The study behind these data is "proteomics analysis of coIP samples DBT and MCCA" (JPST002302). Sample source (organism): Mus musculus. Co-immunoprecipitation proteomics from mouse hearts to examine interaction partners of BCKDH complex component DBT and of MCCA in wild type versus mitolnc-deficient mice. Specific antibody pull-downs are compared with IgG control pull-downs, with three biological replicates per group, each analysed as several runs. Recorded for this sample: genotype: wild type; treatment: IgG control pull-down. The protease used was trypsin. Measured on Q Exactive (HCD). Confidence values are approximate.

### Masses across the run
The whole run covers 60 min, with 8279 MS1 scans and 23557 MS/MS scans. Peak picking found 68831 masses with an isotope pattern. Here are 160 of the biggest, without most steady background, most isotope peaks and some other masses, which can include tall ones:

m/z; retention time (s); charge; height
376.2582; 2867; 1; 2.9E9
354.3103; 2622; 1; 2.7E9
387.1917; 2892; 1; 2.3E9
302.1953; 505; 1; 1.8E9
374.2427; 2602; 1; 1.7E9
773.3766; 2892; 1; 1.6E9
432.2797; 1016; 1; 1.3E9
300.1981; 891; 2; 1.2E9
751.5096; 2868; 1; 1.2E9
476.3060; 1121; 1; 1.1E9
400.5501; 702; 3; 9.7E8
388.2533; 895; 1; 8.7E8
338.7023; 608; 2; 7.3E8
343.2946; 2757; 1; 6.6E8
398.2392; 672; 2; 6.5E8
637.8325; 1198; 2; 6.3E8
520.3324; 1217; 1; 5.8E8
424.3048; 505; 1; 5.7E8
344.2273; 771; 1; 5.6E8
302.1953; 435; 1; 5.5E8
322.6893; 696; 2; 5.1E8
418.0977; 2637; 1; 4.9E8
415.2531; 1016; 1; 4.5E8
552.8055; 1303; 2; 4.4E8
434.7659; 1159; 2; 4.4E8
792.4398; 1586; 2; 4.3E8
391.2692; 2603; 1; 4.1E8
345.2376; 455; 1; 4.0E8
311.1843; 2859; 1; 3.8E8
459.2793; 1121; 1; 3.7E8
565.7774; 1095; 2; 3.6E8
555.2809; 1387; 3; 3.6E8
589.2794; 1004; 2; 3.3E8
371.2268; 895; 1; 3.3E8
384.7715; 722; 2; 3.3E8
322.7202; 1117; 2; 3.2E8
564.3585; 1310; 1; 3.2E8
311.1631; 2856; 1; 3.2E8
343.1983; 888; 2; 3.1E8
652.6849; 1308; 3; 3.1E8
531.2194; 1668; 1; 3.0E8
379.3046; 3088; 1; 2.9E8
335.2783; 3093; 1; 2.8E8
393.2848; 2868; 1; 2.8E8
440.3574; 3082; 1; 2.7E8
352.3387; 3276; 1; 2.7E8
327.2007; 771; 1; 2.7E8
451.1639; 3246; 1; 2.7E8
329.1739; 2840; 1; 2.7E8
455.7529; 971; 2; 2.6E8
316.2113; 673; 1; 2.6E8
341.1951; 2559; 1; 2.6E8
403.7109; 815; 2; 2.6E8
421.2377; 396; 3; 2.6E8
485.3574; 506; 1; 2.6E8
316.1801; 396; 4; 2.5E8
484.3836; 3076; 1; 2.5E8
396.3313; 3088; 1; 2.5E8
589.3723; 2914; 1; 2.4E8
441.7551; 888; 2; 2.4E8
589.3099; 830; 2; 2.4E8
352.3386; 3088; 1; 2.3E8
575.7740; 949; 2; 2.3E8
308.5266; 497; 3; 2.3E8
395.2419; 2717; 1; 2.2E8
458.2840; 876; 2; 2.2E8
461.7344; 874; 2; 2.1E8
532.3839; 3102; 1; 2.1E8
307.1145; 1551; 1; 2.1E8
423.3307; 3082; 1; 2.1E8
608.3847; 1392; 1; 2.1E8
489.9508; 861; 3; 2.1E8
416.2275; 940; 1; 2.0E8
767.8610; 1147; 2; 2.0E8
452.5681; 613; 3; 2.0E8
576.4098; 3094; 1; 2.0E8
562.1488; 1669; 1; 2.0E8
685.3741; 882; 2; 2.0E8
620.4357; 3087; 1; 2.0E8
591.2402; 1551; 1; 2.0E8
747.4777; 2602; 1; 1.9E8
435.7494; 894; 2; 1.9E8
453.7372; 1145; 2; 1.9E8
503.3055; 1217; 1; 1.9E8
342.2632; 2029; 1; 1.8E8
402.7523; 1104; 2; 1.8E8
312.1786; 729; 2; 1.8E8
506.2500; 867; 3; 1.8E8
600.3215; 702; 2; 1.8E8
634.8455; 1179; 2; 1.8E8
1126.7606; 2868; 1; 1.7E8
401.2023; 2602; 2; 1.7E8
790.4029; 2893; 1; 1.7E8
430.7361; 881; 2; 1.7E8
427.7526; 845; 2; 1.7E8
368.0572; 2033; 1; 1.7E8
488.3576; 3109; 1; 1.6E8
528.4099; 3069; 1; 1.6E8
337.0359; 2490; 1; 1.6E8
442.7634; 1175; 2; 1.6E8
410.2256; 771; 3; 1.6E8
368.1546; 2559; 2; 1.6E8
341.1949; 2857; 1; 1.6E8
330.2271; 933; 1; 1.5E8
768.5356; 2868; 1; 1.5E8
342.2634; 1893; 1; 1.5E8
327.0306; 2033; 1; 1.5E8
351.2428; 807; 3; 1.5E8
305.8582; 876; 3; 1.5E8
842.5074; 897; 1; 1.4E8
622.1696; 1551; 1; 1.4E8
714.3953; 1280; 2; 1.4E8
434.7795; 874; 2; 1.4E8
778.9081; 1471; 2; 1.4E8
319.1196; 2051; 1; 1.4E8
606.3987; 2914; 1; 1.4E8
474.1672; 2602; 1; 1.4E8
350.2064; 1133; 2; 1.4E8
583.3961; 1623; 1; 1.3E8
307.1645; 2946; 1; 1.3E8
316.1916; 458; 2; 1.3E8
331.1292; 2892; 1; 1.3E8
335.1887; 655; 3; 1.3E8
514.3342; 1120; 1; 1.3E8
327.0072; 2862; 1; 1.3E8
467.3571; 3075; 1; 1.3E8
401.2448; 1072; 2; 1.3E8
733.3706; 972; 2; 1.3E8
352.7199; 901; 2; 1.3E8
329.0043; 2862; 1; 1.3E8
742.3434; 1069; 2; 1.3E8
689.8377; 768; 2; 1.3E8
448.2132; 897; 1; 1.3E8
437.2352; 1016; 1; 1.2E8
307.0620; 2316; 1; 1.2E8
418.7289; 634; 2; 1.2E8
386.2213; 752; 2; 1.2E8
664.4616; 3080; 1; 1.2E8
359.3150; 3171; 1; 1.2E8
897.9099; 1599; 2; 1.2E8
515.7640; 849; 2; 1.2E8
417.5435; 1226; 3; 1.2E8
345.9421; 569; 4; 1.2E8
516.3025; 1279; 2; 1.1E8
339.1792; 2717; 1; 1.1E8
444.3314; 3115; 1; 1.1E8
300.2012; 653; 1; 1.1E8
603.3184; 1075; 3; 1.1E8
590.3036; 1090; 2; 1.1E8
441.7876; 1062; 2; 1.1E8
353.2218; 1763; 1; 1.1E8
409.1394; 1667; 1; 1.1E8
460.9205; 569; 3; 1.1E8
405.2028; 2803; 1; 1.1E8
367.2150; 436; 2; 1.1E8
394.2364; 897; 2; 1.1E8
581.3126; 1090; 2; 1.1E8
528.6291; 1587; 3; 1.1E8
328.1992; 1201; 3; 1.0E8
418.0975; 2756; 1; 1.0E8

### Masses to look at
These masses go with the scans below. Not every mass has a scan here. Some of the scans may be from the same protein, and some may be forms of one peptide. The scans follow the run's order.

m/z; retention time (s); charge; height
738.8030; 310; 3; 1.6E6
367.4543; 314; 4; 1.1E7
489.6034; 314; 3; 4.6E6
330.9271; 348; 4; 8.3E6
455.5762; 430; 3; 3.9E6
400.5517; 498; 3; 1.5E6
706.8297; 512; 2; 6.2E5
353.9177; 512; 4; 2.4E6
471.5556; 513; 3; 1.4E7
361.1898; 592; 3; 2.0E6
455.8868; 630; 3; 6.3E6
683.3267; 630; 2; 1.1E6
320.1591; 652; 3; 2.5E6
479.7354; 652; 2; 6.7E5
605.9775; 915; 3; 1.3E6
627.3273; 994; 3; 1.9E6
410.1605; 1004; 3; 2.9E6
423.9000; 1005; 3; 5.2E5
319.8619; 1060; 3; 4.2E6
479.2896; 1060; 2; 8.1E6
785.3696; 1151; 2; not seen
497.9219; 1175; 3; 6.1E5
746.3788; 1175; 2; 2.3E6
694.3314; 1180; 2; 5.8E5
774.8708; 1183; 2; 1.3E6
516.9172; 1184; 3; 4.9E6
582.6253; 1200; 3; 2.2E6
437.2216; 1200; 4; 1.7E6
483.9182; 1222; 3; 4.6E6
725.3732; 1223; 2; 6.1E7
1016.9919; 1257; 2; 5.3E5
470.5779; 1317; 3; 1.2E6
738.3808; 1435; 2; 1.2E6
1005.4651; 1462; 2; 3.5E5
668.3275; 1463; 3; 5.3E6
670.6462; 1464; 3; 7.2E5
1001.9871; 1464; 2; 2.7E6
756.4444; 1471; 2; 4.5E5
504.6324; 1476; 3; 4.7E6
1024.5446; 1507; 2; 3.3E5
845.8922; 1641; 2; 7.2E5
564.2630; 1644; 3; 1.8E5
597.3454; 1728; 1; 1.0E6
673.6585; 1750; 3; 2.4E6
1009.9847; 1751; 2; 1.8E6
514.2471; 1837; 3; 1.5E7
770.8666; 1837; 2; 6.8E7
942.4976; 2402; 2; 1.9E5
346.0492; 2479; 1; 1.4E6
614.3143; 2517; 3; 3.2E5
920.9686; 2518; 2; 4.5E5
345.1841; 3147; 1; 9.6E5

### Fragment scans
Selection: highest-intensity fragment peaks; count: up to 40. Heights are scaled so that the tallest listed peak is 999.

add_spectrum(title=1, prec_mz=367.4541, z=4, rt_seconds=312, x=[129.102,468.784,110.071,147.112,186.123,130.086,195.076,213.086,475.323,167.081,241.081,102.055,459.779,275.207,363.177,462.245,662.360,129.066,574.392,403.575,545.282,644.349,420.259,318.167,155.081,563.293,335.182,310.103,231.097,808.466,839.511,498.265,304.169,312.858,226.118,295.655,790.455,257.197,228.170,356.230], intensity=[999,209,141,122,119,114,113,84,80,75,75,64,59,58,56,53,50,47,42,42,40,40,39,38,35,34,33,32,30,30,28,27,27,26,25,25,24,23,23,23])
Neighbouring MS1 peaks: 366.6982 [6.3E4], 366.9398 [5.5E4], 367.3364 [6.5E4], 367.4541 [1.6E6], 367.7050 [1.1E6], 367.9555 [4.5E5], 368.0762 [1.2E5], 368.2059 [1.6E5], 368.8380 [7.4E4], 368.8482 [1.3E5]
Match: EESGKPGAHVTVKK
Estimated confidence: 99%
Fragment matches: 147.112: y1, 275.207: y2, 475.323: y4, 574.392: y5, 356.230: y6++, 839.511: y8, 420.259: y8++, 468.784: y9++, 312.858: y9+++, 403.575: y12+++, 129.102: y1-H2O, 130.086: y1-NH3, 257.197: y2-H2O, 459.779: y9-H2O++, 241.081: b2-H2O, 102.055: a1, 231.097: a2, 226.118: int. PGA, 363.177: int. PGAH, 462.245: int. PGAHV, 563.293: int. PGAHVT, 110.071: imm. H

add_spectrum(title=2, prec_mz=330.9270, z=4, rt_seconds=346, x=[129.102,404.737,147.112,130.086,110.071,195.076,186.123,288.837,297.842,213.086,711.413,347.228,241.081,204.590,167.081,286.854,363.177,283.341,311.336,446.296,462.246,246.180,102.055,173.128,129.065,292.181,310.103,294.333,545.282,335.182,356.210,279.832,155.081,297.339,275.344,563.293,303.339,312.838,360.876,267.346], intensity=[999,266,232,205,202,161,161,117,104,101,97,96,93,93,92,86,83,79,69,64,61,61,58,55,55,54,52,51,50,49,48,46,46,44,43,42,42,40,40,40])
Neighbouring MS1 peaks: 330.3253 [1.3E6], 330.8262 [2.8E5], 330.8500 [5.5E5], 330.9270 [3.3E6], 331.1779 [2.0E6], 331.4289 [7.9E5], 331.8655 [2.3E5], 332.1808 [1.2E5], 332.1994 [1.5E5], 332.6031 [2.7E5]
Match: EE[-18.0106]SGKPGAHVTVK
Estimated confidence: 30%
Other possibilities: E[-18.0106]ESGKPGAHVTVK (prob. 30%); EES[-18.0106]GKPGAHVTVK (prob. 30%)
Fragment matches (first sequence): 147.112: y1, 246.180: y2, 347.228: y3, 446.296: y4, 292.181: y5++, 711.413: y7, 356.210: y7++, 404.737: y8++, 360.876: y11+++, 241.081: b2, 129.102: y1-H2O, 130.086: y1-NH3, 310.103: b3-H2O, 102.055: a1, 213.086: a2, 363.177: int. PGAH, 462.246: int. PGAHV, 563.293: int. PGAHVT, 110.071: imm. H

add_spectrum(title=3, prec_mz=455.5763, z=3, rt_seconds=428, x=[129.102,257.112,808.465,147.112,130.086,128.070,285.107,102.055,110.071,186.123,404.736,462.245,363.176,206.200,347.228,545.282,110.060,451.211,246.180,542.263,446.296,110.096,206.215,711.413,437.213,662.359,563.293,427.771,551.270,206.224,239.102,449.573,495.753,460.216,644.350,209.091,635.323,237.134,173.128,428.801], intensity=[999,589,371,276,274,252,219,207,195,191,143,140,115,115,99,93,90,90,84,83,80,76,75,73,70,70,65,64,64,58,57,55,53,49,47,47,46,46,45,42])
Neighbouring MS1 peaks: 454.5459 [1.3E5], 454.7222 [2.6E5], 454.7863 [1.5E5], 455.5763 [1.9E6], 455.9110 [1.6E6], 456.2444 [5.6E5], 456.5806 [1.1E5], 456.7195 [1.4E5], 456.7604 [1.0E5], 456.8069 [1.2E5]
Match: [+26.0157]-EESGKPGAHVTVK
Estimated confidence: 85%
Other possibilities: another sequence or form (prob. 15%)
Fragment matches: 147.112: y1, 246.180: y2, 347.228: y3, 446.296: y4, 711.413: y7, 808.465: y8, 404.736: y8++, 285.107: b2, 460.216: b9++, 129.102: y1-H2O, 130.086: y1-NH3, 451.211: b9-H2O++, 551.270: b11-H2O++, 128.070: a1, 257.112: a2, 449.573: precursor-H2O+++, 186.123: int. GK, 237.134: int. HV, 363.176: int. PGAH, 462.245: int. PGAHV, 563.293: int. PGAHVT, 102.055: imm. E, 110.071: imm. H

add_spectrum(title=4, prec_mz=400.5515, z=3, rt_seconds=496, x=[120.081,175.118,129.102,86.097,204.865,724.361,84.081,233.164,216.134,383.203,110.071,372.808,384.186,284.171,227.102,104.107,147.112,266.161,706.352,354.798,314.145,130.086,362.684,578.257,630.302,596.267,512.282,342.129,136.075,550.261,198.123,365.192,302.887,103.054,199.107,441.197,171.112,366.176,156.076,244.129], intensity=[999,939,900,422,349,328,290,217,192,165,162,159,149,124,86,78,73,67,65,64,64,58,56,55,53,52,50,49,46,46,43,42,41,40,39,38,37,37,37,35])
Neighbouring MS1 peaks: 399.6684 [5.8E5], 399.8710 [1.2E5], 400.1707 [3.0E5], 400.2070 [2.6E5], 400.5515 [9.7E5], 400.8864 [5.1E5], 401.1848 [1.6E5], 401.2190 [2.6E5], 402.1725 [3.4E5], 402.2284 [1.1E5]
Match: FISKPN[+0.9840]EVHK
Estimated confidence: 80%
Other possibilities: another sequence or form (prob. 20%)
Fragment matches: 147.112: y1, 284.171: y2, 512.282: y4, 724.361: y6, 362.684: y6++, 129.102: y1-H2O, 130.086: y1-NH3, 266.161: y2-H2O, 706.352: y6-H2O, 233.164: a2, 342.129: int. PN[+0.9840]E, 366.176: int. EVH, 441.197: int. PN[+0.9840]EV, 578.257: int. PN[+0.9840]EVH, 84.081: imm. K-NH3, 86.097: imm. L/I, 110.071: imm. H, 120.081: imm. F

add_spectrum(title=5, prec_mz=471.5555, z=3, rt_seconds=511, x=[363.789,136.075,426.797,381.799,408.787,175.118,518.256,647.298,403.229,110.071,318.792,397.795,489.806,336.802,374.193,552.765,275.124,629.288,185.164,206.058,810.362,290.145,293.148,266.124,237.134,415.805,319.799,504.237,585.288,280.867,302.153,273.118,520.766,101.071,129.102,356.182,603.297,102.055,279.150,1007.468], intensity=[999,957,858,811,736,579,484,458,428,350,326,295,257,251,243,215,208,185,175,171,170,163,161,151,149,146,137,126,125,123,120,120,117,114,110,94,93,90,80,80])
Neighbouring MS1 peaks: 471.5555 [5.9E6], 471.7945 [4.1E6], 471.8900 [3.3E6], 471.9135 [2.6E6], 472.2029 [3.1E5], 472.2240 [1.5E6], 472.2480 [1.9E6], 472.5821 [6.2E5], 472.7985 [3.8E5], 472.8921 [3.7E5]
Match: VHHQTYEDIDR
Estimated confidence: 99%
Fragment matches: 175.118: y1, 290.145: y2, 403.229: y3, 518.256: y4, 647.298: y5, 810.362: y6, 237.134: b2, 374.193: b3, 603.297: b5, 302.153: b5++, 273.118: y2-NH3, 629.288: y5-H2O, 356.182: b3-H2O, 585.288: b5-H2O, 293.148: b5-H2O++, 266.124: int. HQ, 275.124: int. HH, 101.071: imm. Q, 102.055: imm. E, 110.071: imm. H, 136.075: imm. Y

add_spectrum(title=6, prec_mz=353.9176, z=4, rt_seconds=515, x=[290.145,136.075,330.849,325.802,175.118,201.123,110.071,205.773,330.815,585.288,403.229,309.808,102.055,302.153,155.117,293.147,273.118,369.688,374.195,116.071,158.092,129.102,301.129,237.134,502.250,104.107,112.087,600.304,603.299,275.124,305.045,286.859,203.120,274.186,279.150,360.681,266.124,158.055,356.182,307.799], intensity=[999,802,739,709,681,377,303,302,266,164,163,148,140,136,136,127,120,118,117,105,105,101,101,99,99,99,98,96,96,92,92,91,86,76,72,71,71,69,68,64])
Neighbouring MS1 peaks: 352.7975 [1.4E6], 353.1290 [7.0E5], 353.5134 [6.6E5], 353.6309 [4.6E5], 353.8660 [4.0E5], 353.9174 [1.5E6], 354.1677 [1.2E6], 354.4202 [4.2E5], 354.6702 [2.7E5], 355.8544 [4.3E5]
Same neutral mass as scan 5, at another charge and at about the same time. Recurring here: scan 5's b2, b3, b5, b5++, y1, y2 and y3.
Match: VHHQTYEDIDR
Estimated confidence: 99%
Fragment matches: 175.118: y1, 290.145: y2, 403.229: y3, 237.134: b2, 374.195: b3, 502.250: b4, 603.299: b5, 302.153: b5++, 158.092: y1-NH3, 273.118: y2-NH3, 356.182: b3-H2O, 585.288: b5-H2O, 293.147: b5-H2O++, 266.124: int. HQ, 275.124: int. HH, 102.055: imm. E, 110.071: imm. H, 112.087: imm. R-NH3, 136.075: imm. Y

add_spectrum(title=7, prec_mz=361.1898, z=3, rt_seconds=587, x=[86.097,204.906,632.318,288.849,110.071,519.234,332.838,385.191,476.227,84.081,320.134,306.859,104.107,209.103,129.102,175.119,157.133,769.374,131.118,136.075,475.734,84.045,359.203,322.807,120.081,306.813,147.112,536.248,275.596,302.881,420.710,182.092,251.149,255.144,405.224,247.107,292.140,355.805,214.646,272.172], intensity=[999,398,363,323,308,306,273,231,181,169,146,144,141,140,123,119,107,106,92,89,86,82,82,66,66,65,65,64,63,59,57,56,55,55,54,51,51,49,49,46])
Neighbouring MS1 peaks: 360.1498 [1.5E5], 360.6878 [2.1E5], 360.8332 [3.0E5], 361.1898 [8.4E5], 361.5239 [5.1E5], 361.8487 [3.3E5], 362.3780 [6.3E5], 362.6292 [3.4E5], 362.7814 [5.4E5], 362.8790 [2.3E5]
Match: LQAHLC[+57.0215]SPR
Estimated confidence: 99%
Fragment matches: 175.119: y1, 272.172: y2, 359.203: y3, 519.234: y4, 632.318: y5, 769.374: y6, 385.191: y6++, 420.710: y7++, 255.144: y2-NH3, 475.734: y8-H2O++, 476.227: y8-NH3++, 209.103: int. AH, 251.149: int. HL, 84.045: imm. Q-NH3, 86.097: imm. L/I, 110.071: imm. H

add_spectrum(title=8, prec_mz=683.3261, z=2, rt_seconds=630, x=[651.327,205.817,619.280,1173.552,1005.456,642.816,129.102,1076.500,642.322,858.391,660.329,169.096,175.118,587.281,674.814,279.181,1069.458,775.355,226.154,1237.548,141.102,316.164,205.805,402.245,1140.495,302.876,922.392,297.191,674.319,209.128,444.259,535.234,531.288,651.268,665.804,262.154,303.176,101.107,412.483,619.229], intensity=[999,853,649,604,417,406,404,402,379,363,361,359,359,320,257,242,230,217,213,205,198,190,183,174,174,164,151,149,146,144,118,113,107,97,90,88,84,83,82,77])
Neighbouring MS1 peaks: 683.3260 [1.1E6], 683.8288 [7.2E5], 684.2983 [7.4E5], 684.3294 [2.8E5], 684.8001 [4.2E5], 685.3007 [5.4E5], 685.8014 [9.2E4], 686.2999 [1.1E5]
Match: KPAFM[+15.9949]DEEVQR
Estimated confidence: 99%
Fragment matches: 175.118: y1, 303.176: y2, 402.245: y3, 531.288: y4, 660.329: y5, 775.355: y6, 922.392: y7, 1069.458: y8, 535.234: y8++, 1140.495: y9, 1237.548: y10, 619.280: y10++, 226.154: b2, 297.191: b3, 444.259: b4, 642.322: y5-H2O, 858.391: y7-CH4SO, 1005.456: y8-CH4SO, 1076.500: y9-CH4SO, 1173.552: y10-CH4SO, 587.281: y10-CH4SO++, 209.128: b2-NH3, 279.181: b3-H2O, 101.107: a1, 651.327: precursor-CH4SO++, 674.319: precursor-H2O++, 674.814: precursor-NH3++, 141.102: int. PA-CO, 169.096: int. PA, 316.164: int. PAF

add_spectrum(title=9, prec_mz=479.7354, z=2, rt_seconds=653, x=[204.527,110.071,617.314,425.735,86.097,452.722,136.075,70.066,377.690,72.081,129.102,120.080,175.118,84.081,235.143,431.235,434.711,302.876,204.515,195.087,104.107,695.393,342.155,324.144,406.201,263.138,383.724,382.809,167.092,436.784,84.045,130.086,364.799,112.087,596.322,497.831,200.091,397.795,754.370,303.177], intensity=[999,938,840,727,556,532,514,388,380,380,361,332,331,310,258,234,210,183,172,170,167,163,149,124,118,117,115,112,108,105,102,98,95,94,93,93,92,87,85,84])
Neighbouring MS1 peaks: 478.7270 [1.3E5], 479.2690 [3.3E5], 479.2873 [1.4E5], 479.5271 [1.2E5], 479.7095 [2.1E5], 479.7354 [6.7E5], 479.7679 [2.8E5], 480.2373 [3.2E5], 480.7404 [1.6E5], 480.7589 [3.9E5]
Match: FGHWQQR
Estimated confidence: 99%
Fragment matches: 175.118: y1, 303.177: y2, 431.235: y3, 617.314: y4, 754.370: y5, 377.690: y5++, 406.201: y6++, 342.155: b3, 324.144: b3-H2O, 84.045: imm. Q-NH3, 110.071: imm. H, 112.087: imm. R-NH3, 120.080: imm. F

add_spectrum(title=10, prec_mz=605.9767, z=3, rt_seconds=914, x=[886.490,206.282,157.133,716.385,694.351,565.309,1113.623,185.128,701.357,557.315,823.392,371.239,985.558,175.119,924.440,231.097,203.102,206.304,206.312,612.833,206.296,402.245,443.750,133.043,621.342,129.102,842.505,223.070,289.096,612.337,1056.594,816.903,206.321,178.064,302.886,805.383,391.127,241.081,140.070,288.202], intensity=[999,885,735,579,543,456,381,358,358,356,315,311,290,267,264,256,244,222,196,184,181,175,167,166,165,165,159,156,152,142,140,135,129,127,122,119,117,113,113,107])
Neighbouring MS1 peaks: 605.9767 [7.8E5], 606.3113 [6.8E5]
Match: ALTEC[+57.0215]QGAVGLGC[+57.0215]KPVR
Estimated confidence: 99%
Fragment matches: 175.119: y1, 371.239: y3, 716.385: y6, 886.490: y8, 443.750: y8++, 985.558: y9, 1056.594: y10, 1113.623: y11, 557.315: y11++, 621.342: y12++, 701.357: y13++, 185.128: b2, 612.833: y12-NH3++, 157.133: a2, 203.102: int. TE-CO, 231.097: int. TE, 289.096: int. C[+57.0215]Q, 391.127: int. TEC[+57.0215], 133.043: imm. C(cam)

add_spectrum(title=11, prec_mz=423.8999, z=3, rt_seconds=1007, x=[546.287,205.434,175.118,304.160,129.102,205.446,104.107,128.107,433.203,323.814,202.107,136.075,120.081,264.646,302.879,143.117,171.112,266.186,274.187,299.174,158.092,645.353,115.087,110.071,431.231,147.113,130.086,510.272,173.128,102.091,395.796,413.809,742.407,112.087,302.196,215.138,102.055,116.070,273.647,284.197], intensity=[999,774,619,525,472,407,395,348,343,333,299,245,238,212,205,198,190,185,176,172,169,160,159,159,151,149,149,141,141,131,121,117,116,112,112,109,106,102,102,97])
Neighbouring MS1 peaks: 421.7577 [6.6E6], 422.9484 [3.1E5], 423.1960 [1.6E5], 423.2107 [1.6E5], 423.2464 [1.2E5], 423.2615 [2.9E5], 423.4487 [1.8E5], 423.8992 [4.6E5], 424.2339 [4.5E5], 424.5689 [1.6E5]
Match: [+42.0106]-LKM[+15.9949]PPVLEER
Estimated confidence: 90%
Fragment matches: 175.118: y1, 304.160: y2, 433.203: y3, 546.287: y4, 273.647: y4++, 645.353: y5, 742.407: y6, 284.197: b2, 431.231: b3, 264.646: b4++, 158.092: y1-NH3, 266.186: b2-H2O, 510.272: b4-H2O, 128.107: a1, 102.055: imm. E, 112.087: imm. R-NH3

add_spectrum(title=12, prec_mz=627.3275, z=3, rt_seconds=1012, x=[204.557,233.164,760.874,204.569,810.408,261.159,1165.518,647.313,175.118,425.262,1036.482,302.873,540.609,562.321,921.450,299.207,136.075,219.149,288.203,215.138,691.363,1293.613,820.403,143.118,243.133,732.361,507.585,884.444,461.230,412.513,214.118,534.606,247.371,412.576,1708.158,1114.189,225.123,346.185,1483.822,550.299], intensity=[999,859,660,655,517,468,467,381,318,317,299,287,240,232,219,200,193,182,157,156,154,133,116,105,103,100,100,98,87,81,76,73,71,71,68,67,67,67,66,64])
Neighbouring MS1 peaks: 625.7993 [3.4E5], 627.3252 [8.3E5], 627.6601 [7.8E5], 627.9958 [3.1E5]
Match: IFVGGIKEDTEEHHLR
Estimated confidence: 50%
Other possibilities: LFVGGIKEDTEEHHLR (prob. 50%)
Fragment matches (first sequence): 175.118: y1, 288.203: y2, 425.262: y3, 562.321: y4, 691.363: y5, 346.185: y5++, 820.403: y6, 921.450: y7, 461.230: y7++, 1036.482: y8, 1165.518: y9, 1293.613: y10, 647.313: y10++, 732.361: y12++, 760.874: y13++, 507.585: y13+++, 810.408: y14++, 540.609: y14+++, 261.159: b2, 233.164: a2, 214.118: int. VGG, 299.207: int. GIK

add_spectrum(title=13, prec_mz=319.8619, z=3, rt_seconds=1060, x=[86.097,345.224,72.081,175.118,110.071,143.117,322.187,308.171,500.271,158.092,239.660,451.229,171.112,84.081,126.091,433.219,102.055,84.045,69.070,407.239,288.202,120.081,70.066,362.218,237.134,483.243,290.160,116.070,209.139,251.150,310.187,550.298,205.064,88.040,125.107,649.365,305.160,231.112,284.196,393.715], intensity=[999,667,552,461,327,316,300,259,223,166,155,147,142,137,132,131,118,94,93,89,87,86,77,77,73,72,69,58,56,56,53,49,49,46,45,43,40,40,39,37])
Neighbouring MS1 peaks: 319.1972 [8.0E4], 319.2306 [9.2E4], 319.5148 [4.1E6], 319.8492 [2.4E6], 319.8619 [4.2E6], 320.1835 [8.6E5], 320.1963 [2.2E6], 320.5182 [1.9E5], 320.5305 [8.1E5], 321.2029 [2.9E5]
Match: [+42.0106]-KLTDIGIR
Estimated confidence: 90%
Fragment matches: 175.118: y1, 288.202: y2, 345.224: y3, 171.112: b1, 284.196: b2, 500.271: b4, 158.092: y1-NH3, 483.243: b4-NH3, 143.117: a1, 84.081: imm. K-NH3, 86.097: imm. L/I, 88.040: imm. D

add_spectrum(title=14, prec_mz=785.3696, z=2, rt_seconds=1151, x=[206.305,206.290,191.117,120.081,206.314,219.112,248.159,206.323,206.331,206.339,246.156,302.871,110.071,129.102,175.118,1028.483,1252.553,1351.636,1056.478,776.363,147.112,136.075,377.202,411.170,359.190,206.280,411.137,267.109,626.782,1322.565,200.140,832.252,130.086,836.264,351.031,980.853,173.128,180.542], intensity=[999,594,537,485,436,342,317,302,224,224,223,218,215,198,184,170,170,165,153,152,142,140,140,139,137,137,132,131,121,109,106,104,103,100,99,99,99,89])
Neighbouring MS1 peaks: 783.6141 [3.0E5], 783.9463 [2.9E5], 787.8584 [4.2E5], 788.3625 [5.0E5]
Match: AFVDSC[+57.0215]LQLHETK and a sodium ion in place of a proton (+21.982 Da), position not fixed by the fragments
Estimated confidence: 90%
Fragment matches: 147.112: y1, 248.159: y2, 377.202: y3, 1252.553: y10, 626.782: y10++, 1351.636: y11, 219.112: b2, 1056.478: b9, 1322.565: b11, 129.102: y1-H2O, 130.086: y1-NH3, 359.190: y3-H2O, 191.117: a2, 1028.483: a9, 776.363: precursor-H2O++, 110.071: imm. H, 120.081: imm. F

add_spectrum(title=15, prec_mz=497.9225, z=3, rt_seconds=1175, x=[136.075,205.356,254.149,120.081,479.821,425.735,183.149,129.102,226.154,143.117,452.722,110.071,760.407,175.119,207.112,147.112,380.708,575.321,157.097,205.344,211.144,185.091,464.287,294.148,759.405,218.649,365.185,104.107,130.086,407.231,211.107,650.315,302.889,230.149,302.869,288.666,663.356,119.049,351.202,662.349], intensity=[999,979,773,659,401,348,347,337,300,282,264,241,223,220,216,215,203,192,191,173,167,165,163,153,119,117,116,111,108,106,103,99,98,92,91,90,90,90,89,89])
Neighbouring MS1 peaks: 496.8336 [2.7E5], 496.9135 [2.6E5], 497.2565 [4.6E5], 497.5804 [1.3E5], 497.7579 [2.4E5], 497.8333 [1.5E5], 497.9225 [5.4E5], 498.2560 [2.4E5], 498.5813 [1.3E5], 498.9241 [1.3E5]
Match: [+26.0157]-VQPIYGGTNEIM[+15.9949]K
Estimated confidence: 90%
Fragment matches: 147.112: y1, 294.148: y2, 407.231: y3, 650.315: y5, 254.149: b2, 351.202: b3, 464.287: b4, 129.102: y1-H2O, 130.086: y1-NH3, 230.149: y2-CH4SO, 226.154: a2, 136.075: imm. Y

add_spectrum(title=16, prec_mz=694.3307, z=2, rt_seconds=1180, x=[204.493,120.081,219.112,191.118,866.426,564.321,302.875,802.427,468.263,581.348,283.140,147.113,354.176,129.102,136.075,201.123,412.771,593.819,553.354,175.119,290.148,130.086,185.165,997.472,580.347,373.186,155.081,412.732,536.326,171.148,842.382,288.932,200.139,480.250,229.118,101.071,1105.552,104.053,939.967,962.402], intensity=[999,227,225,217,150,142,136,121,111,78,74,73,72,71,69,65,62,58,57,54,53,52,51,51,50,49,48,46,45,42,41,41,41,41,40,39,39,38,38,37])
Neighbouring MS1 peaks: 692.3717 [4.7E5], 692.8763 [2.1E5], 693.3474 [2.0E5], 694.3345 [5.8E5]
Match: AFATMGETVM[+15.9949]SVK
Estimated confidence: 99%
Fragment matches: 147.113: y1, 480.250: y4, 866.426: y8, 997.472: y9, 219.112: b2, 290.148: b3, 129.102: y1-H2O, 130.086: y1-NH3, 802.427: y8-CH4SO, 1105.552: y11-CH4SO, 373.186: b4-H2O, 191.118: a2, 104.053: imm. M, 120.081: imm. F

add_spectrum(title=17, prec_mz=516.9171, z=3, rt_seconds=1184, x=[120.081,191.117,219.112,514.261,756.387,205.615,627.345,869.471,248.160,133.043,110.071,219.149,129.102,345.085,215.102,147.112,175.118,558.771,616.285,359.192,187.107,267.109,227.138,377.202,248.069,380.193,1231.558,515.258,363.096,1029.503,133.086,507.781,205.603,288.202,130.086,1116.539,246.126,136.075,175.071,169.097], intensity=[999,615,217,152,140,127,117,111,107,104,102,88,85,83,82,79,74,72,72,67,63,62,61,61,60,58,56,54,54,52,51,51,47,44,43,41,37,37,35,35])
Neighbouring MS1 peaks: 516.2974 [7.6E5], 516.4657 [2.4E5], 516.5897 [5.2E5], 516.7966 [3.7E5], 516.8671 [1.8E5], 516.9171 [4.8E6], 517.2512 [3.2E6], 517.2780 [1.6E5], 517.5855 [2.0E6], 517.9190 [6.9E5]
Relative to scan 14, this peptide measures about 21.00 Da lighter. Recurring here: scan 14's b2, y1, y2 and y3. Shifted by that mass, divided by the ion's charge: that scan's y10 to 1231.558, y10++ to 616.285.
Match: AFVDSC[+57.0215]LQ[+0.9840]LHETK
Estimated confidence: 99%
Fragment matches: 147.112: y1, 248.160: y2, 377.202: y3, 514.261: y4, 627.345: y5, 756.387: y6, 869.471: y7, 1029.503: y8, 515.258: y8++, 1116.539: y9, 558.771: y9++, 1231.558: y10, 616.285: y10++, 219.112: b2, 129.102: y1-H2O, 130.086: y1-NH3, 359.192: y3-H2O, 191.117: a2, 187.107: int. VD-CO, 215.102: int. VD, 248.069: int. SC[+57.0215], 267.109: int. HE, 345.085: int. DSC[+57.0215]-H2O, 363.096: int. DSC[+57.0215], 380.193: int. Q[+0.9840]LH, 110.071: imm. H, 120.081: imm. F, 133.043: imm. C(cam)

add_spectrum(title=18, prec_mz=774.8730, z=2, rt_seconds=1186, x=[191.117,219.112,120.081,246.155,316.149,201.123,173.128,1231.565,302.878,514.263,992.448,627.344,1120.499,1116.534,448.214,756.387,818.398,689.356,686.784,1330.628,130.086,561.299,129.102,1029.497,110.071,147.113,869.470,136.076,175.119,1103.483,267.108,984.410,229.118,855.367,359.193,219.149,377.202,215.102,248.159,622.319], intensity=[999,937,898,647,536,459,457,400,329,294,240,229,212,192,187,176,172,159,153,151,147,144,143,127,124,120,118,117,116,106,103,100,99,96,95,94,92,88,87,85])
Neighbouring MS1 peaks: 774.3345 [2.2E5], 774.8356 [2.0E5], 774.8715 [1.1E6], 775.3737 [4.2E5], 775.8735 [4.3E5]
Same neutral mass as scan 17, at another charge and at about the same time. The peaks in common include that scan's y3, y4, y5, y6, y7, y8, y9 and y10.
Match: AFVDSC[+57.0215]LQ[+0.9840]LHETK
Estimated confidence: 99%
Fragment matches: 147.113: y1, 248.159: y2, 377.202: y3, 514.263: y4, 627.344: y5, 756.387: y6, 869.470: y7, 1029.497: y8, 1116.534: y9, 1231.565: y10, 1330.628: y11, 219.112: b2, 129.102: y1-H2O, 130.086: y1-NH3, 359.193: y3-H2O, 191.117: a2, 215.102: int. VD, 267.108: int. HE, 110.071: imm. H, 120.081: imm. F

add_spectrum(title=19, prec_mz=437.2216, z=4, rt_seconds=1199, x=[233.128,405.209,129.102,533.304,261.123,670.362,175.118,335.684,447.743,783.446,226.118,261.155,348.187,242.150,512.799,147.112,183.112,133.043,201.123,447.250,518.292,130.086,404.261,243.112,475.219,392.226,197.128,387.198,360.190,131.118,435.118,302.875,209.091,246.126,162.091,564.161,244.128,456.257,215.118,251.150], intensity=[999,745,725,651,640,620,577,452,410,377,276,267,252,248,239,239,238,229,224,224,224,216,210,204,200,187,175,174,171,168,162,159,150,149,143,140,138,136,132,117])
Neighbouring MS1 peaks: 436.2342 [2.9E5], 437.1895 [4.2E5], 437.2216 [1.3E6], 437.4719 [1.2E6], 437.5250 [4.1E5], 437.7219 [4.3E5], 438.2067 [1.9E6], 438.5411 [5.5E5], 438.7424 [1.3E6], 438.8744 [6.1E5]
Match: [+42.0106]-AFVDSC[+57.0215]LQLHETKR
Estimated confidence: 85%
Other possibilities: another sequence or form (prob. 15%)
Fragment matches: 175.118: y1, 404.261: y3, 533.304: y4, 670.362: y5, 335.684: y5++, 783.446: y6, 392.226: y6++, 456.257: y7++, 512.799: y8++, 261.123: b2, 360.190: b3, 475.219: b4, 447.250: y7-H2O++, 447.743: y7-NH3++, 243.112: b2-H2O, 233.128: a2, 242.150: int. LQ, 251.150: int. LH, 133.043: imm. C(cam)

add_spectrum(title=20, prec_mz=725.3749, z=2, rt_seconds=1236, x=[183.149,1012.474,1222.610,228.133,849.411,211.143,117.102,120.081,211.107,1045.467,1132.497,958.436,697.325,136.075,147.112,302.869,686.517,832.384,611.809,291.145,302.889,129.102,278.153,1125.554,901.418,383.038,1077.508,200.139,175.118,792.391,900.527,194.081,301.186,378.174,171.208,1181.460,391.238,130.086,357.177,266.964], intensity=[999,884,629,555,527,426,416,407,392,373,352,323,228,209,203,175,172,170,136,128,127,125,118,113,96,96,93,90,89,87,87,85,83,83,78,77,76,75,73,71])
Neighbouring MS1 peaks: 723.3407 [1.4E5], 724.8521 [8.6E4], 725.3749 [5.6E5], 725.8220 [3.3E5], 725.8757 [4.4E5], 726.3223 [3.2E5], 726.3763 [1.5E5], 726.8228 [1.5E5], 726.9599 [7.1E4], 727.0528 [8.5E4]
Match: VQPIYGGTNEIMK
Estimated confidence: 99%
Fragment matches: 147.112: y1, 278.153: y2, 391.238: y3, 792.391: y7, 849.411: y8, 1012.474: y9, 1125.554: y10, 1222.610: y11, 611.809: y11++, 228.133: b2, 129.102: y1-H2O, 130.086: y1-NH3, 832.384: y8-NH3, 211.107: b2-NH3, 200.139: a2, 183.149: int. PI-CO, 211.143: int. PI, 357.177: int. NEI, 136.075: imm. Y

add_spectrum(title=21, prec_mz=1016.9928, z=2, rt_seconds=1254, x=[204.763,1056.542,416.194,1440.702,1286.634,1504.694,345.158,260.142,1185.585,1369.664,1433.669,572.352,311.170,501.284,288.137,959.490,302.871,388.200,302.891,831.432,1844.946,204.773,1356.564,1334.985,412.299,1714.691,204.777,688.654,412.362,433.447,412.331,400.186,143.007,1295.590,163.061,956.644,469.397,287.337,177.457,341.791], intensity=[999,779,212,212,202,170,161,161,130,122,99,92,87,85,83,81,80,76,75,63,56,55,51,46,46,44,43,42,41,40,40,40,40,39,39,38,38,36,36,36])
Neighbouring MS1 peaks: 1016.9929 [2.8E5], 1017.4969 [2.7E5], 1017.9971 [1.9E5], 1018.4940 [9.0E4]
Match: C[+71.0371]IGAIAM[+15.9949]TEPGAGSDLQGVR
Estimated confidence: 75%
Other possibilities: another sequence or form (prob. 25%)
Fragment matches: 572.352: y5, 831.432: y8, 959.490: y10, 1056.542: y11, 1185.585: y12, 1286.634: y13, 1433.669: y14, 1504.694: y15, 288.137: b2, 345.158: b3, 416.194: b4, 1369.664: y14-CH4SO, 1440.702: y15-CH4SO, 260.142: a2, 388.200: a4

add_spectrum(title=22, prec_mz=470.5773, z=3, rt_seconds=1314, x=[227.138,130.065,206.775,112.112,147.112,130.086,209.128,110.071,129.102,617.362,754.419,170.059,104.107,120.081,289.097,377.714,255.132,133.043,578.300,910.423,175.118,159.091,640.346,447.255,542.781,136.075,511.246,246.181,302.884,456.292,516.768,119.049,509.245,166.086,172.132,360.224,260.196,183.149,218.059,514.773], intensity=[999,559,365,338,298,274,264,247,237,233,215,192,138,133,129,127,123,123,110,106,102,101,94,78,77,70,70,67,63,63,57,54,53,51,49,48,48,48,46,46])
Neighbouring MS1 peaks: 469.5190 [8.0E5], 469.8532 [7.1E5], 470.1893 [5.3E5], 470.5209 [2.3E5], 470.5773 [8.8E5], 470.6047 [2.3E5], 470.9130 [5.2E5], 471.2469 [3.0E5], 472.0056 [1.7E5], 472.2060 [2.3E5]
Match: no confident match

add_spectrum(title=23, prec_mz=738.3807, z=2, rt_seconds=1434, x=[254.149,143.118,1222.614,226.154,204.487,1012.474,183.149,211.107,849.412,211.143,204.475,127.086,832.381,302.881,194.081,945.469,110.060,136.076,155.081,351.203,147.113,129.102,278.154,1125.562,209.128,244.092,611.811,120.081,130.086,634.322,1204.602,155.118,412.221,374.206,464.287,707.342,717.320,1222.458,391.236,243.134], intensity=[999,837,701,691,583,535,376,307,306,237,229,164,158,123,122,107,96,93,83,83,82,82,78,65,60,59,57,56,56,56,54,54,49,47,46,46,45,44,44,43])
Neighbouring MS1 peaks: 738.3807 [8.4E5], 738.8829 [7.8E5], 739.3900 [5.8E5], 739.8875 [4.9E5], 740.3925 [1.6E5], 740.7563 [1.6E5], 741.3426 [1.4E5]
Compared with scan 15, the neutral mass is about 16.00 Da lighter. Shared peaks include that scan's b2, b3, b4 and y1. Moved by the same mass: that scan's y2 to 278.154, y3 to 391.236, y5 to 634.322.
Match: [+26.0157]-VQPIYGGTNEIMK
Estimated confidence: 85%
Other possibilities: another sequence or form (prob. 15%)
Fragment matches: 147.113: y1, 278.154: y2, 391.236: y3, 634.322: y5, 849.412: y8, 1012.474: y9, 1125.562: y10, 1222.614: y11, 611.811: y11++, 254.149: b2, 351.203: b3, 464.287: b4, 129.102: y1-H2O, 130.086: y1-NH3, 832.381: y8-NH3, 1204.602: y11-H2O, 226.154: a2, 183.149: int. PI-CO, 211.143: int. PI, 243.134: int. EI, 244.092: int. NE, 374.206: int. PIY, 136.076: imm. Y

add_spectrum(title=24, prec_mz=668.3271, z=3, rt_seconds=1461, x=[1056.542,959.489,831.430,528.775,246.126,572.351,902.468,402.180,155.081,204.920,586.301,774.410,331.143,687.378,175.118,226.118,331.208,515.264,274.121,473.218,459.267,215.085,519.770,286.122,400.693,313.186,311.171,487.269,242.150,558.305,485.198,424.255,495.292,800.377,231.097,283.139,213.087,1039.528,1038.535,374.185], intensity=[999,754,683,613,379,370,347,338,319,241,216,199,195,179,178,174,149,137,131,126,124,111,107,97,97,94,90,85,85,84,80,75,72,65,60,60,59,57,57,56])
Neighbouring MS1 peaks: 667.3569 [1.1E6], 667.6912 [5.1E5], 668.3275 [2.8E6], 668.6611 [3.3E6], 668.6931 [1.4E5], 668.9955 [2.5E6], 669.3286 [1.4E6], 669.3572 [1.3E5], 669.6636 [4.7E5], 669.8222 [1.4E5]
Match: C[+57.0215]IGAIAMTEPGAGSDLQGVR
Estimated confidence: 99%
Fragment matches: 175.118: y1, 331.208: y3, 459.267: y4, 572.351: y5, 687.378: y6, 774.410: y7, 831.430: y8, 902.468: y9, 959.489: y10, 1056.542: y11, 528.775: y11++, 274.121: b2, 331.143: b3, 402.180: b4, 515.264: b5, 586.301: b6, 1038.535: y11-H2O, 519.770: y11-H2O++, 800.377: b8-H2O, 246.126: a2, 374.185: a4, 487.269: a5, 558.305: a6, 155.081: int. PG, 213.087: int. TE-H2O, 226.118: int. PGA, 231.097: int. TE, 242.150: int. LQ, 283.139: int. PGAG, 313.186: int. GAIA, 485.198: int. PGAGSD

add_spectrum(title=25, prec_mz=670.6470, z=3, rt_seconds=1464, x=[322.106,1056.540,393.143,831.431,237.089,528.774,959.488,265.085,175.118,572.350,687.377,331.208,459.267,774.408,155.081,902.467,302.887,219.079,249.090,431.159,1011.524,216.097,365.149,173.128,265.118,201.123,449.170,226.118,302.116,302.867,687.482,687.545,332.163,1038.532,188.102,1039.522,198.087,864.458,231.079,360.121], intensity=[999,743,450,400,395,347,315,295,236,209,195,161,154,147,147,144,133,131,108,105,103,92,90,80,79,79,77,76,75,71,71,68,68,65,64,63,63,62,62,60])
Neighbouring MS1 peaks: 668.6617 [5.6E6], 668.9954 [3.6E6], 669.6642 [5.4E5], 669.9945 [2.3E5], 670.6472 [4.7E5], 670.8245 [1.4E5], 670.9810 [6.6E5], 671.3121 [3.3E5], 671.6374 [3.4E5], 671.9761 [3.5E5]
Compared with scan 24, the neutral mass is about 6.96 Da heavier. Shared peaks include that scan's y5, y6, y7, y8, y9, y10, y11 and y11++.
Match: C[+47.9847]IGAIAM[+15.9949]TEPGAGSDLQGVR
Estimated confidence: 85%
Other possibilities: another sequence or form (prob. 15%)
Fragment matches: 175.118: y1, 331.208: y3, 459.267: y4, 572.350: y5, 687.377: y6, 774.408: y7, 831.431: y8, 902.467: y9, 959.488: y10, 1056.540: y11, 528.774: y11++, 265.085: b2, 322.106: b3, 393.143: b4, 1038.532: y11-H2O, 1039.522: y11-NH3, 237.089: a2, 365.149: a4, 155.081: int. PG, 198.087: int. AGS-H2O, 216.097: int. AGS, 219.079: int. AM[+15.9949], 226.118: int. PGA, 231.079: int. M[+15.9949]T-H2O, 249.090: int. M[+15.9949]T, 332.163: int. IAM[+15.9949], 449.170: int. AM[+15.9949]TE

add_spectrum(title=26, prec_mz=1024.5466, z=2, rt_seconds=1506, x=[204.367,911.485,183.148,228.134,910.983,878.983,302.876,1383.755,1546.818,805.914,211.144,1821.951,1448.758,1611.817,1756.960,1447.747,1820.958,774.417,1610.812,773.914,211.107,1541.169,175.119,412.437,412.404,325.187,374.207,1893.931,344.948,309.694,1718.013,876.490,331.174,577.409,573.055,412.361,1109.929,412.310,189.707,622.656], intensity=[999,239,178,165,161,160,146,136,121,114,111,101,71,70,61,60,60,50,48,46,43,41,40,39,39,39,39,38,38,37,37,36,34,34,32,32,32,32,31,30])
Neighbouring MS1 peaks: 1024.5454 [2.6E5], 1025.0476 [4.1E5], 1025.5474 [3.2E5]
Relative to scan 20, this peptide measures about 598.34 Da heavier. Shared peaks include that scan's b2. Shifted by that mass, divided by the ion's charge: scan 20's y2 to 876.490 (y7 here), y9 to 1610.812 (y14 here), y11 to 1820.958 (y16 here), y11++ to 910.983 (y16++ here).
Match: VQPIYGGTNEIM[+15.9949]KELIAR
Estimated confidence: 90%
Fragment matches: 175.119: y1, 876.490: y7, 1610.812: y14, 805.914: y14++, 1820.958: y16, 910.983: y16++, 228.134: b2, 325.187: b3, 1383.755: y13-CH4SO, 1546.818: y14-CH4SO, 773.914: y14-CH4SO++, 1756.960: y16-CH4SO, 878.983: y16-CH4SO++, 211.107: b2-NH3, 374.207: int. PIY, 774.417: y14-CH4SO++ 13C, 911.485: y16++ 13C, 1611.817: y14 13C, 1821.951: y16 13C

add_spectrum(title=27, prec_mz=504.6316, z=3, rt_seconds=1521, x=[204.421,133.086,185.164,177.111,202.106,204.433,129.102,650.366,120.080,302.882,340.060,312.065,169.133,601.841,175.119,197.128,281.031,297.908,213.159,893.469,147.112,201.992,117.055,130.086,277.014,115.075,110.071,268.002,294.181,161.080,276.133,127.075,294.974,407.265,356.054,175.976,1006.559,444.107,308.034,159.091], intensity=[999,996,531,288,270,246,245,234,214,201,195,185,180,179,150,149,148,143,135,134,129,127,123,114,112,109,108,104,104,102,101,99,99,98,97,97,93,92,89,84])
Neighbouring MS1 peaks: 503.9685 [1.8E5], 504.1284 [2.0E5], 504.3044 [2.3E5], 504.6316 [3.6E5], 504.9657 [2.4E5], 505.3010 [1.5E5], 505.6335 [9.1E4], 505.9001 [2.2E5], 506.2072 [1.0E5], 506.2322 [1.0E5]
Match: VLPPVIFKDENLK
Estimated confidence: 99%
Fragment matches: 147.112: y1, 893.469: y7, 1006.559: y8, 601.841: y10++, 650.366: y11++, 213.159: b2, 407.265: b4, 129.102: y1-H2O, 130.086: y1-NH3, 185.164: a2, 294.181: int. PPV, 120.080: imm. F

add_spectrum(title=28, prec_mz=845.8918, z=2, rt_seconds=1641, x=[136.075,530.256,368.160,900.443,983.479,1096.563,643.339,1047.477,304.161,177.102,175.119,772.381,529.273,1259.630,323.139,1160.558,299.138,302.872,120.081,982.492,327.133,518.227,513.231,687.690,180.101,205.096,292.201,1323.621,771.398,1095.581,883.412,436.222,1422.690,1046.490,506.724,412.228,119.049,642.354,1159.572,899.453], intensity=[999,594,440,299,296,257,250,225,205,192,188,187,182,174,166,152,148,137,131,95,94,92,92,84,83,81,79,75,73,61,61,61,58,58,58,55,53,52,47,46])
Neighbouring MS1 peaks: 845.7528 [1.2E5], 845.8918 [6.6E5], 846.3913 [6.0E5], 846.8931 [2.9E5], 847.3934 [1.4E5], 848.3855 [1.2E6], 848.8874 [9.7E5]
Match: GFYYLM[+15.9949]QELPQ[+0.9840]ER
Estimated confidence: 95%
Fragment matches: 175.119: y1, 304.161: y2, 530.256: y4, 643.339: y5, 772.381: y6, 900.443: y7, 1047.477: y8, 1160.558: y9, 1323.621: y10, 205.096: b2, 368.160: b3, 513.231: y4-NH3, 883.412: y7-NH3, 983.479: y8-CH4SO, 1096.563: y9-CH4SO, 1259.630: y10-CH4SO, 1422.690: y11-CH4SO, 177.102: a2, 299.138: int. YY-CO, 327.133: int. YY, 518.227: int. LM[+15.9949]QE, 120.081: imm. F, 136.075: imm. Y

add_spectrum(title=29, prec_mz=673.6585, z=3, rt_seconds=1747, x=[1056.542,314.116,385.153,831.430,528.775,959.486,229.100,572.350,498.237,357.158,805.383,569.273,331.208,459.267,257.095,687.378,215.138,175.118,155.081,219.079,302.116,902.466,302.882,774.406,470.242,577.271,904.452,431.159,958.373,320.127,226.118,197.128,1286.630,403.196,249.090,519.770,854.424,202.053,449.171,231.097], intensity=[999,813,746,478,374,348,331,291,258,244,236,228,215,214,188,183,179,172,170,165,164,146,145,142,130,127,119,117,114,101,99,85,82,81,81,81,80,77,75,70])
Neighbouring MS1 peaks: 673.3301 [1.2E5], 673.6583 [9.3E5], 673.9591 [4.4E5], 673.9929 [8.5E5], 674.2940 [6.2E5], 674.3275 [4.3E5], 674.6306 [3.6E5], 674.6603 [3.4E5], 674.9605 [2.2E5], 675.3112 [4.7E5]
Relative to scan 25, the neutral mass is about 9.03 Da heavier. The peaks in common include that scan's y5, y6, y7, y8, y9, y10, y11 and y11++.
Match: C[+57.0215]IGAIAM[+15.9949]TEPGAGSDLQGVR
Estimated confidence: 99%
Fragment matches: 175.118: y1, 331.208: y3, 459.267: y4, 572.350: y5, 687.378: y6, 774.406: y7, 831.430: y8, 902.466: y9, 959.486: y10, 1056.542: y11, 528.775: y11++, 1286.630: y13, 519.770: y11-H2O++, 155.081: int. PG, 219.079: int. AM[+15.9949], 226.118: int. PGA, 231.097: int. TE, 249.090: int. M[+15.9949]T, 302.116: int. AM[+15.9949]T-H2O, 320.127: int. AM[+15.9949]T, 449.171: int. AM[+15.9949]TE

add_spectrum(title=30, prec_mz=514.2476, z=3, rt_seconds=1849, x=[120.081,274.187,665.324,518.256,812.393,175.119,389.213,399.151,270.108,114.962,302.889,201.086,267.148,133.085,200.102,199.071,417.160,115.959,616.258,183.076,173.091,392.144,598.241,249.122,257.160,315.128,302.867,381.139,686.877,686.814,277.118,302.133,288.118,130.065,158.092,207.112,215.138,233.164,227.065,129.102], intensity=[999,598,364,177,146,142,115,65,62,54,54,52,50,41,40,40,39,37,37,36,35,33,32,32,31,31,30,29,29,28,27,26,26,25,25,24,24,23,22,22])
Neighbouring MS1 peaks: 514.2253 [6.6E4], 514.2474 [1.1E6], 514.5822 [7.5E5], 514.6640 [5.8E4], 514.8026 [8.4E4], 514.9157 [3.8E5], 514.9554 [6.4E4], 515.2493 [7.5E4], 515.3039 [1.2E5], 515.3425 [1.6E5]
Match: AQDTAELFFEDVR
Estimated confidence: 99%
Fragment matches: 175.119: y1, 274.187: y2, 389.213: y3, 518.256: y4, 665.324: y5, 812.393: y6, 200.102: b2, 315.128: b3, 616.258: b6, 158.092: y1-NH3, 257.160: y2-NH3, 183.076: b2-NH3, 399.151: b4-NH3, 598.241: b6-H2O, 173.091: int. TA, 201.086: int. AE, 249.122: int. FE-CO, 270.108: int. DTA-H2O, 277.118: int. FE, 288.118: int. DTA, 302.133: int. TAE, 392.144: int. FED, 417.160: int. DTAE, 120.081: imm. F

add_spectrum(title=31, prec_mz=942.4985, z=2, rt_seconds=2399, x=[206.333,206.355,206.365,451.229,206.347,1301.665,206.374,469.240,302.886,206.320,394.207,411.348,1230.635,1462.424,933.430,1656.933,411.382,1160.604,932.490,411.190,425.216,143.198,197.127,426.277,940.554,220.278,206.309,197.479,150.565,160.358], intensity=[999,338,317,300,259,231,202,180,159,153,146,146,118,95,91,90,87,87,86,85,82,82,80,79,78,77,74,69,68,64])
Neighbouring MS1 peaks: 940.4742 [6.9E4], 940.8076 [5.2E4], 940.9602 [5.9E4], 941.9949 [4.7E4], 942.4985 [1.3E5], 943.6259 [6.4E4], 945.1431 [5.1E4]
Match: EKPARAESKSFAVGMFK as its M+1 isotope
Estimated confidence: 60%
Other possibilities: another sequence or form (prob. 40%)
Fragment matches: 425.216: y3, 1230.635: y11, 1301.665: y12

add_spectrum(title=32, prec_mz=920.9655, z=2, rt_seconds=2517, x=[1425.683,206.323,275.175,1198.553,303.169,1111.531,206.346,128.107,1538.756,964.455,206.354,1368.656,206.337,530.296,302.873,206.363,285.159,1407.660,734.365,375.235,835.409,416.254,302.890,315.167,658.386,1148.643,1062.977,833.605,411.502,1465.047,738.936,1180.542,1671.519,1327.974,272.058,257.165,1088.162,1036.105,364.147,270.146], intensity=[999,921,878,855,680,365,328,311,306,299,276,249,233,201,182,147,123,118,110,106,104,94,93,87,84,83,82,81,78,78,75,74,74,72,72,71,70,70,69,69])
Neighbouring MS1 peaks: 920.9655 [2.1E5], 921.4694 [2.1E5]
Match: [+42.0106]-LFIGGLSFETTEESLR
Estimated confidence: 85%
Other possibilities: another sequence or form (prob. 15%)
Fragment matches: 375.235: y3, 734.365: y6, 835.409: y7, 964.455: y8, 1111.531: y9, 1198.553: y10, 1368.656: y12, 1425.683: y13, 1538.756: y14, 303.169: b2, 416.254: b3, 530.296: b5, 1180.542: y10-H2O, 1407.660: y13-H2O, 285.159: b2-H2O, 128.107: a1, 275.175: a2, 315.167: int. GGLS, 364.147: int. SFE

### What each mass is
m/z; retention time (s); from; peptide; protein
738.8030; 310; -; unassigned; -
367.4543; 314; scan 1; EESGKPGAHVTVKK; Hnrnpa2b1
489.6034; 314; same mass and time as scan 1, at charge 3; EESGKPGAHVTVKK; Hnrnpa2b1
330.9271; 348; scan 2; EE[-18.0106]SGKPGAHVTVK (site uncertain); Hnrnpa2b1
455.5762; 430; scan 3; [+26.0157]-EESGKPGAHVTVK; Hnrnpa2b1
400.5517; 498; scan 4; FISKPN[+0.9840]EVHK (uncertain); Ighm, if the peptide is right
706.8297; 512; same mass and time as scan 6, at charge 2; VHHQTYEDIDR; Mrps22
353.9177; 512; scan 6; VHHQTYEDIDR; Mrps22
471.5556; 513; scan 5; VHHQTYEDIDR; Mrps22
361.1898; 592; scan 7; LQAHLC[+57.0215]SPR; Nhlrc1
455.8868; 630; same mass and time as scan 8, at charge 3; KPAFM[+15.9949]DEEVQR; Mrps22
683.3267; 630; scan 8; KPAFM[+15.9949]DEEVQR; Mrps22
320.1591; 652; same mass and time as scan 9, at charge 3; FGHWQQR; Nhlrc1
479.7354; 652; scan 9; FGHWQQR; Nhlrc1
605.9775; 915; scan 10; ALTEC[+57.0215]QGAVGLGC[+57.0215]KPVR; Trnau1ap
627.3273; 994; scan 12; IFVGGIKEDTEEHHLR (I or L uncertain); Hnrnpa2b1 (or a close relative)
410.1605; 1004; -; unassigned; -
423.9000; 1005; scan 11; [+42.0106]-LKM[+15.9949]PPVLEER; Mrps22
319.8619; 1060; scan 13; [+42.0106]-KLTDIGIR; a variant or close relative of Acadl
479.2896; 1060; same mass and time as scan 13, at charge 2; [+42.0106]-KLTDIGIR; a variant or close relative of Acadl
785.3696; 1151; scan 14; AFVDSC[+57.0215]LQLHETK with a sodium ion in place of a proton (+21.982 Da); the site is not settled; Acadl
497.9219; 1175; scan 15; [+26.0157]-VQPIYGGTNEIM[+15.9949]K; Acadl
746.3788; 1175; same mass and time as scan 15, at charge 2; [+26.0157]-VQPIYGGTNEIM[+15.9949]K; Acadl
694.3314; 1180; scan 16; AFATMGETVM[+15.9949]SVK; Trnau1ap
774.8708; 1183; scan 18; AFVDSC[+57.0215]LQ[+0.9840]LHETK; Acadl
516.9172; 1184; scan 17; AFVDSC[+57.0215]LQ[+0.9840]LHETK; Acadl
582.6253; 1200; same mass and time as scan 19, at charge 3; [+42.0106]-AFVDSC[+57.0215]LQLHETKR; Acadl
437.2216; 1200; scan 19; [+42.0106]-AFVDSC[+57.0215]LQLHETKR; Acadl
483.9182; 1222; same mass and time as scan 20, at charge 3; VQPIYGGTNEIMK; Acadl
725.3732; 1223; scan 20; VQPIYGGTNEIMK; Acadl
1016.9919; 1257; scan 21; C[+71.0371]IGAIAM[+15.9949]TEPGAGSDLQGVR (uncertain); Acadl, if the peptide is right
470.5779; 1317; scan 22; unassigned; -
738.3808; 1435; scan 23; [+26.0157]-VQPIYGGTNEIMK; Acadl
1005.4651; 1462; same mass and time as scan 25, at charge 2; C[+47.9847]IGAIAM[+15.9949]TEPGAGSDLQGVR; Acadl
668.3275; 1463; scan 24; C[+57.0215]IGAIAMTEPGAGSDLQGVR; Acadl
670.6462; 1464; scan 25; C[+47.9847]IGAIAM[+15.9949]TEPGAGSDLQGVR; Acadl
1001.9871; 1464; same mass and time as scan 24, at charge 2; C[+57.0215]IGAIAMTEPGAGSDLQGVR; Acadl
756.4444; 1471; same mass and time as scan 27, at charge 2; VLPPVIFKDENLK; Mrps22
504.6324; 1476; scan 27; VLPPVIFKDENLK; Mrps22
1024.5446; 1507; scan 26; VQPIYGGTNEIM[+15.9949]KELIAR; Acadl
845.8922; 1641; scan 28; GFYYLM[+15.9949]QELPQ[+0.9840]ER; Acadl
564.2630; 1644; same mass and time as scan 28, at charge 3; GFYYLM[+15.9949]QELPQ[+0.9840]ER; Acadl
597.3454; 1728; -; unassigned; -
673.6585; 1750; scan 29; C[+57.0215]IGAIAM[+15.9949]TEPGAGSDLQGVR; Acadl
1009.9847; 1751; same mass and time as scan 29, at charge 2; C[+57.0215]IGAIAM[+15.9949]TEPGAGSDLQGVR; Acadl
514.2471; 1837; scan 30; AQDTAELFFEDVR; Acadl
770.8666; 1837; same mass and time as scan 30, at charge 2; AQDTAELFFEDVR; Acadl
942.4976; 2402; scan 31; EKPARAESKSFAVGMFK as its M+1 isotope (uncertain); Acadvl, if the peptide is right
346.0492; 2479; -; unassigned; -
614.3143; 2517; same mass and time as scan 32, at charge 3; [+42.0106]-LFIGGLSFETTEESLR; Hnrnpa2b1
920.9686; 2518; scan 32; [+42.0106]-LFIGGLSFETTEESLR; Hnrnpa2b1
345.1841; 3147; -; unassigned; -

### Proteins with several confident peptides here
- Scans 1, 2, 3, 12 and 32: 4 peptides of Heterogeneous nuclear ribonucleoproteins A2/B1 (Hnrnpa2b1, O88569). These scans cover residues 23-38 and 100-129 of its 353 residues. 1 of the peptides could also come from a close relative.
- Scans 5, 6, 8, 11 and 27: 4 peptides of Small ribosomal subunit protein mS22 (Mrps22, Q9CXW2). These scans cover residues 66-76, 125-134, 203-215 and 244-254 of its 359 residues.
- Scans 7 and 9: 2 peptides of E3 ubiquitin-protein ligase NHLRC1 (Nhlrc1, Q8BR37). These scans cover residues 35-41 and 259-267 of its 401 residues.
- Scans 10 and 16: 2 peptides of tRNA selenocysteine 1-associated protein 1 (Trnau1ap, Q80VC6). These scans cover residues 22-34 and 153-169 of its 287 residues.
- Scans 13, 14, 15, 17, 18, 19, 20, 23, 24, 25, 26, 28, 29 and 30: 8 peptides of Long-chain specific acyl-CoA dehydrogenase, mitochondrial (Acadl, P51174) or of its close relatives. Scan 21 may belong here too.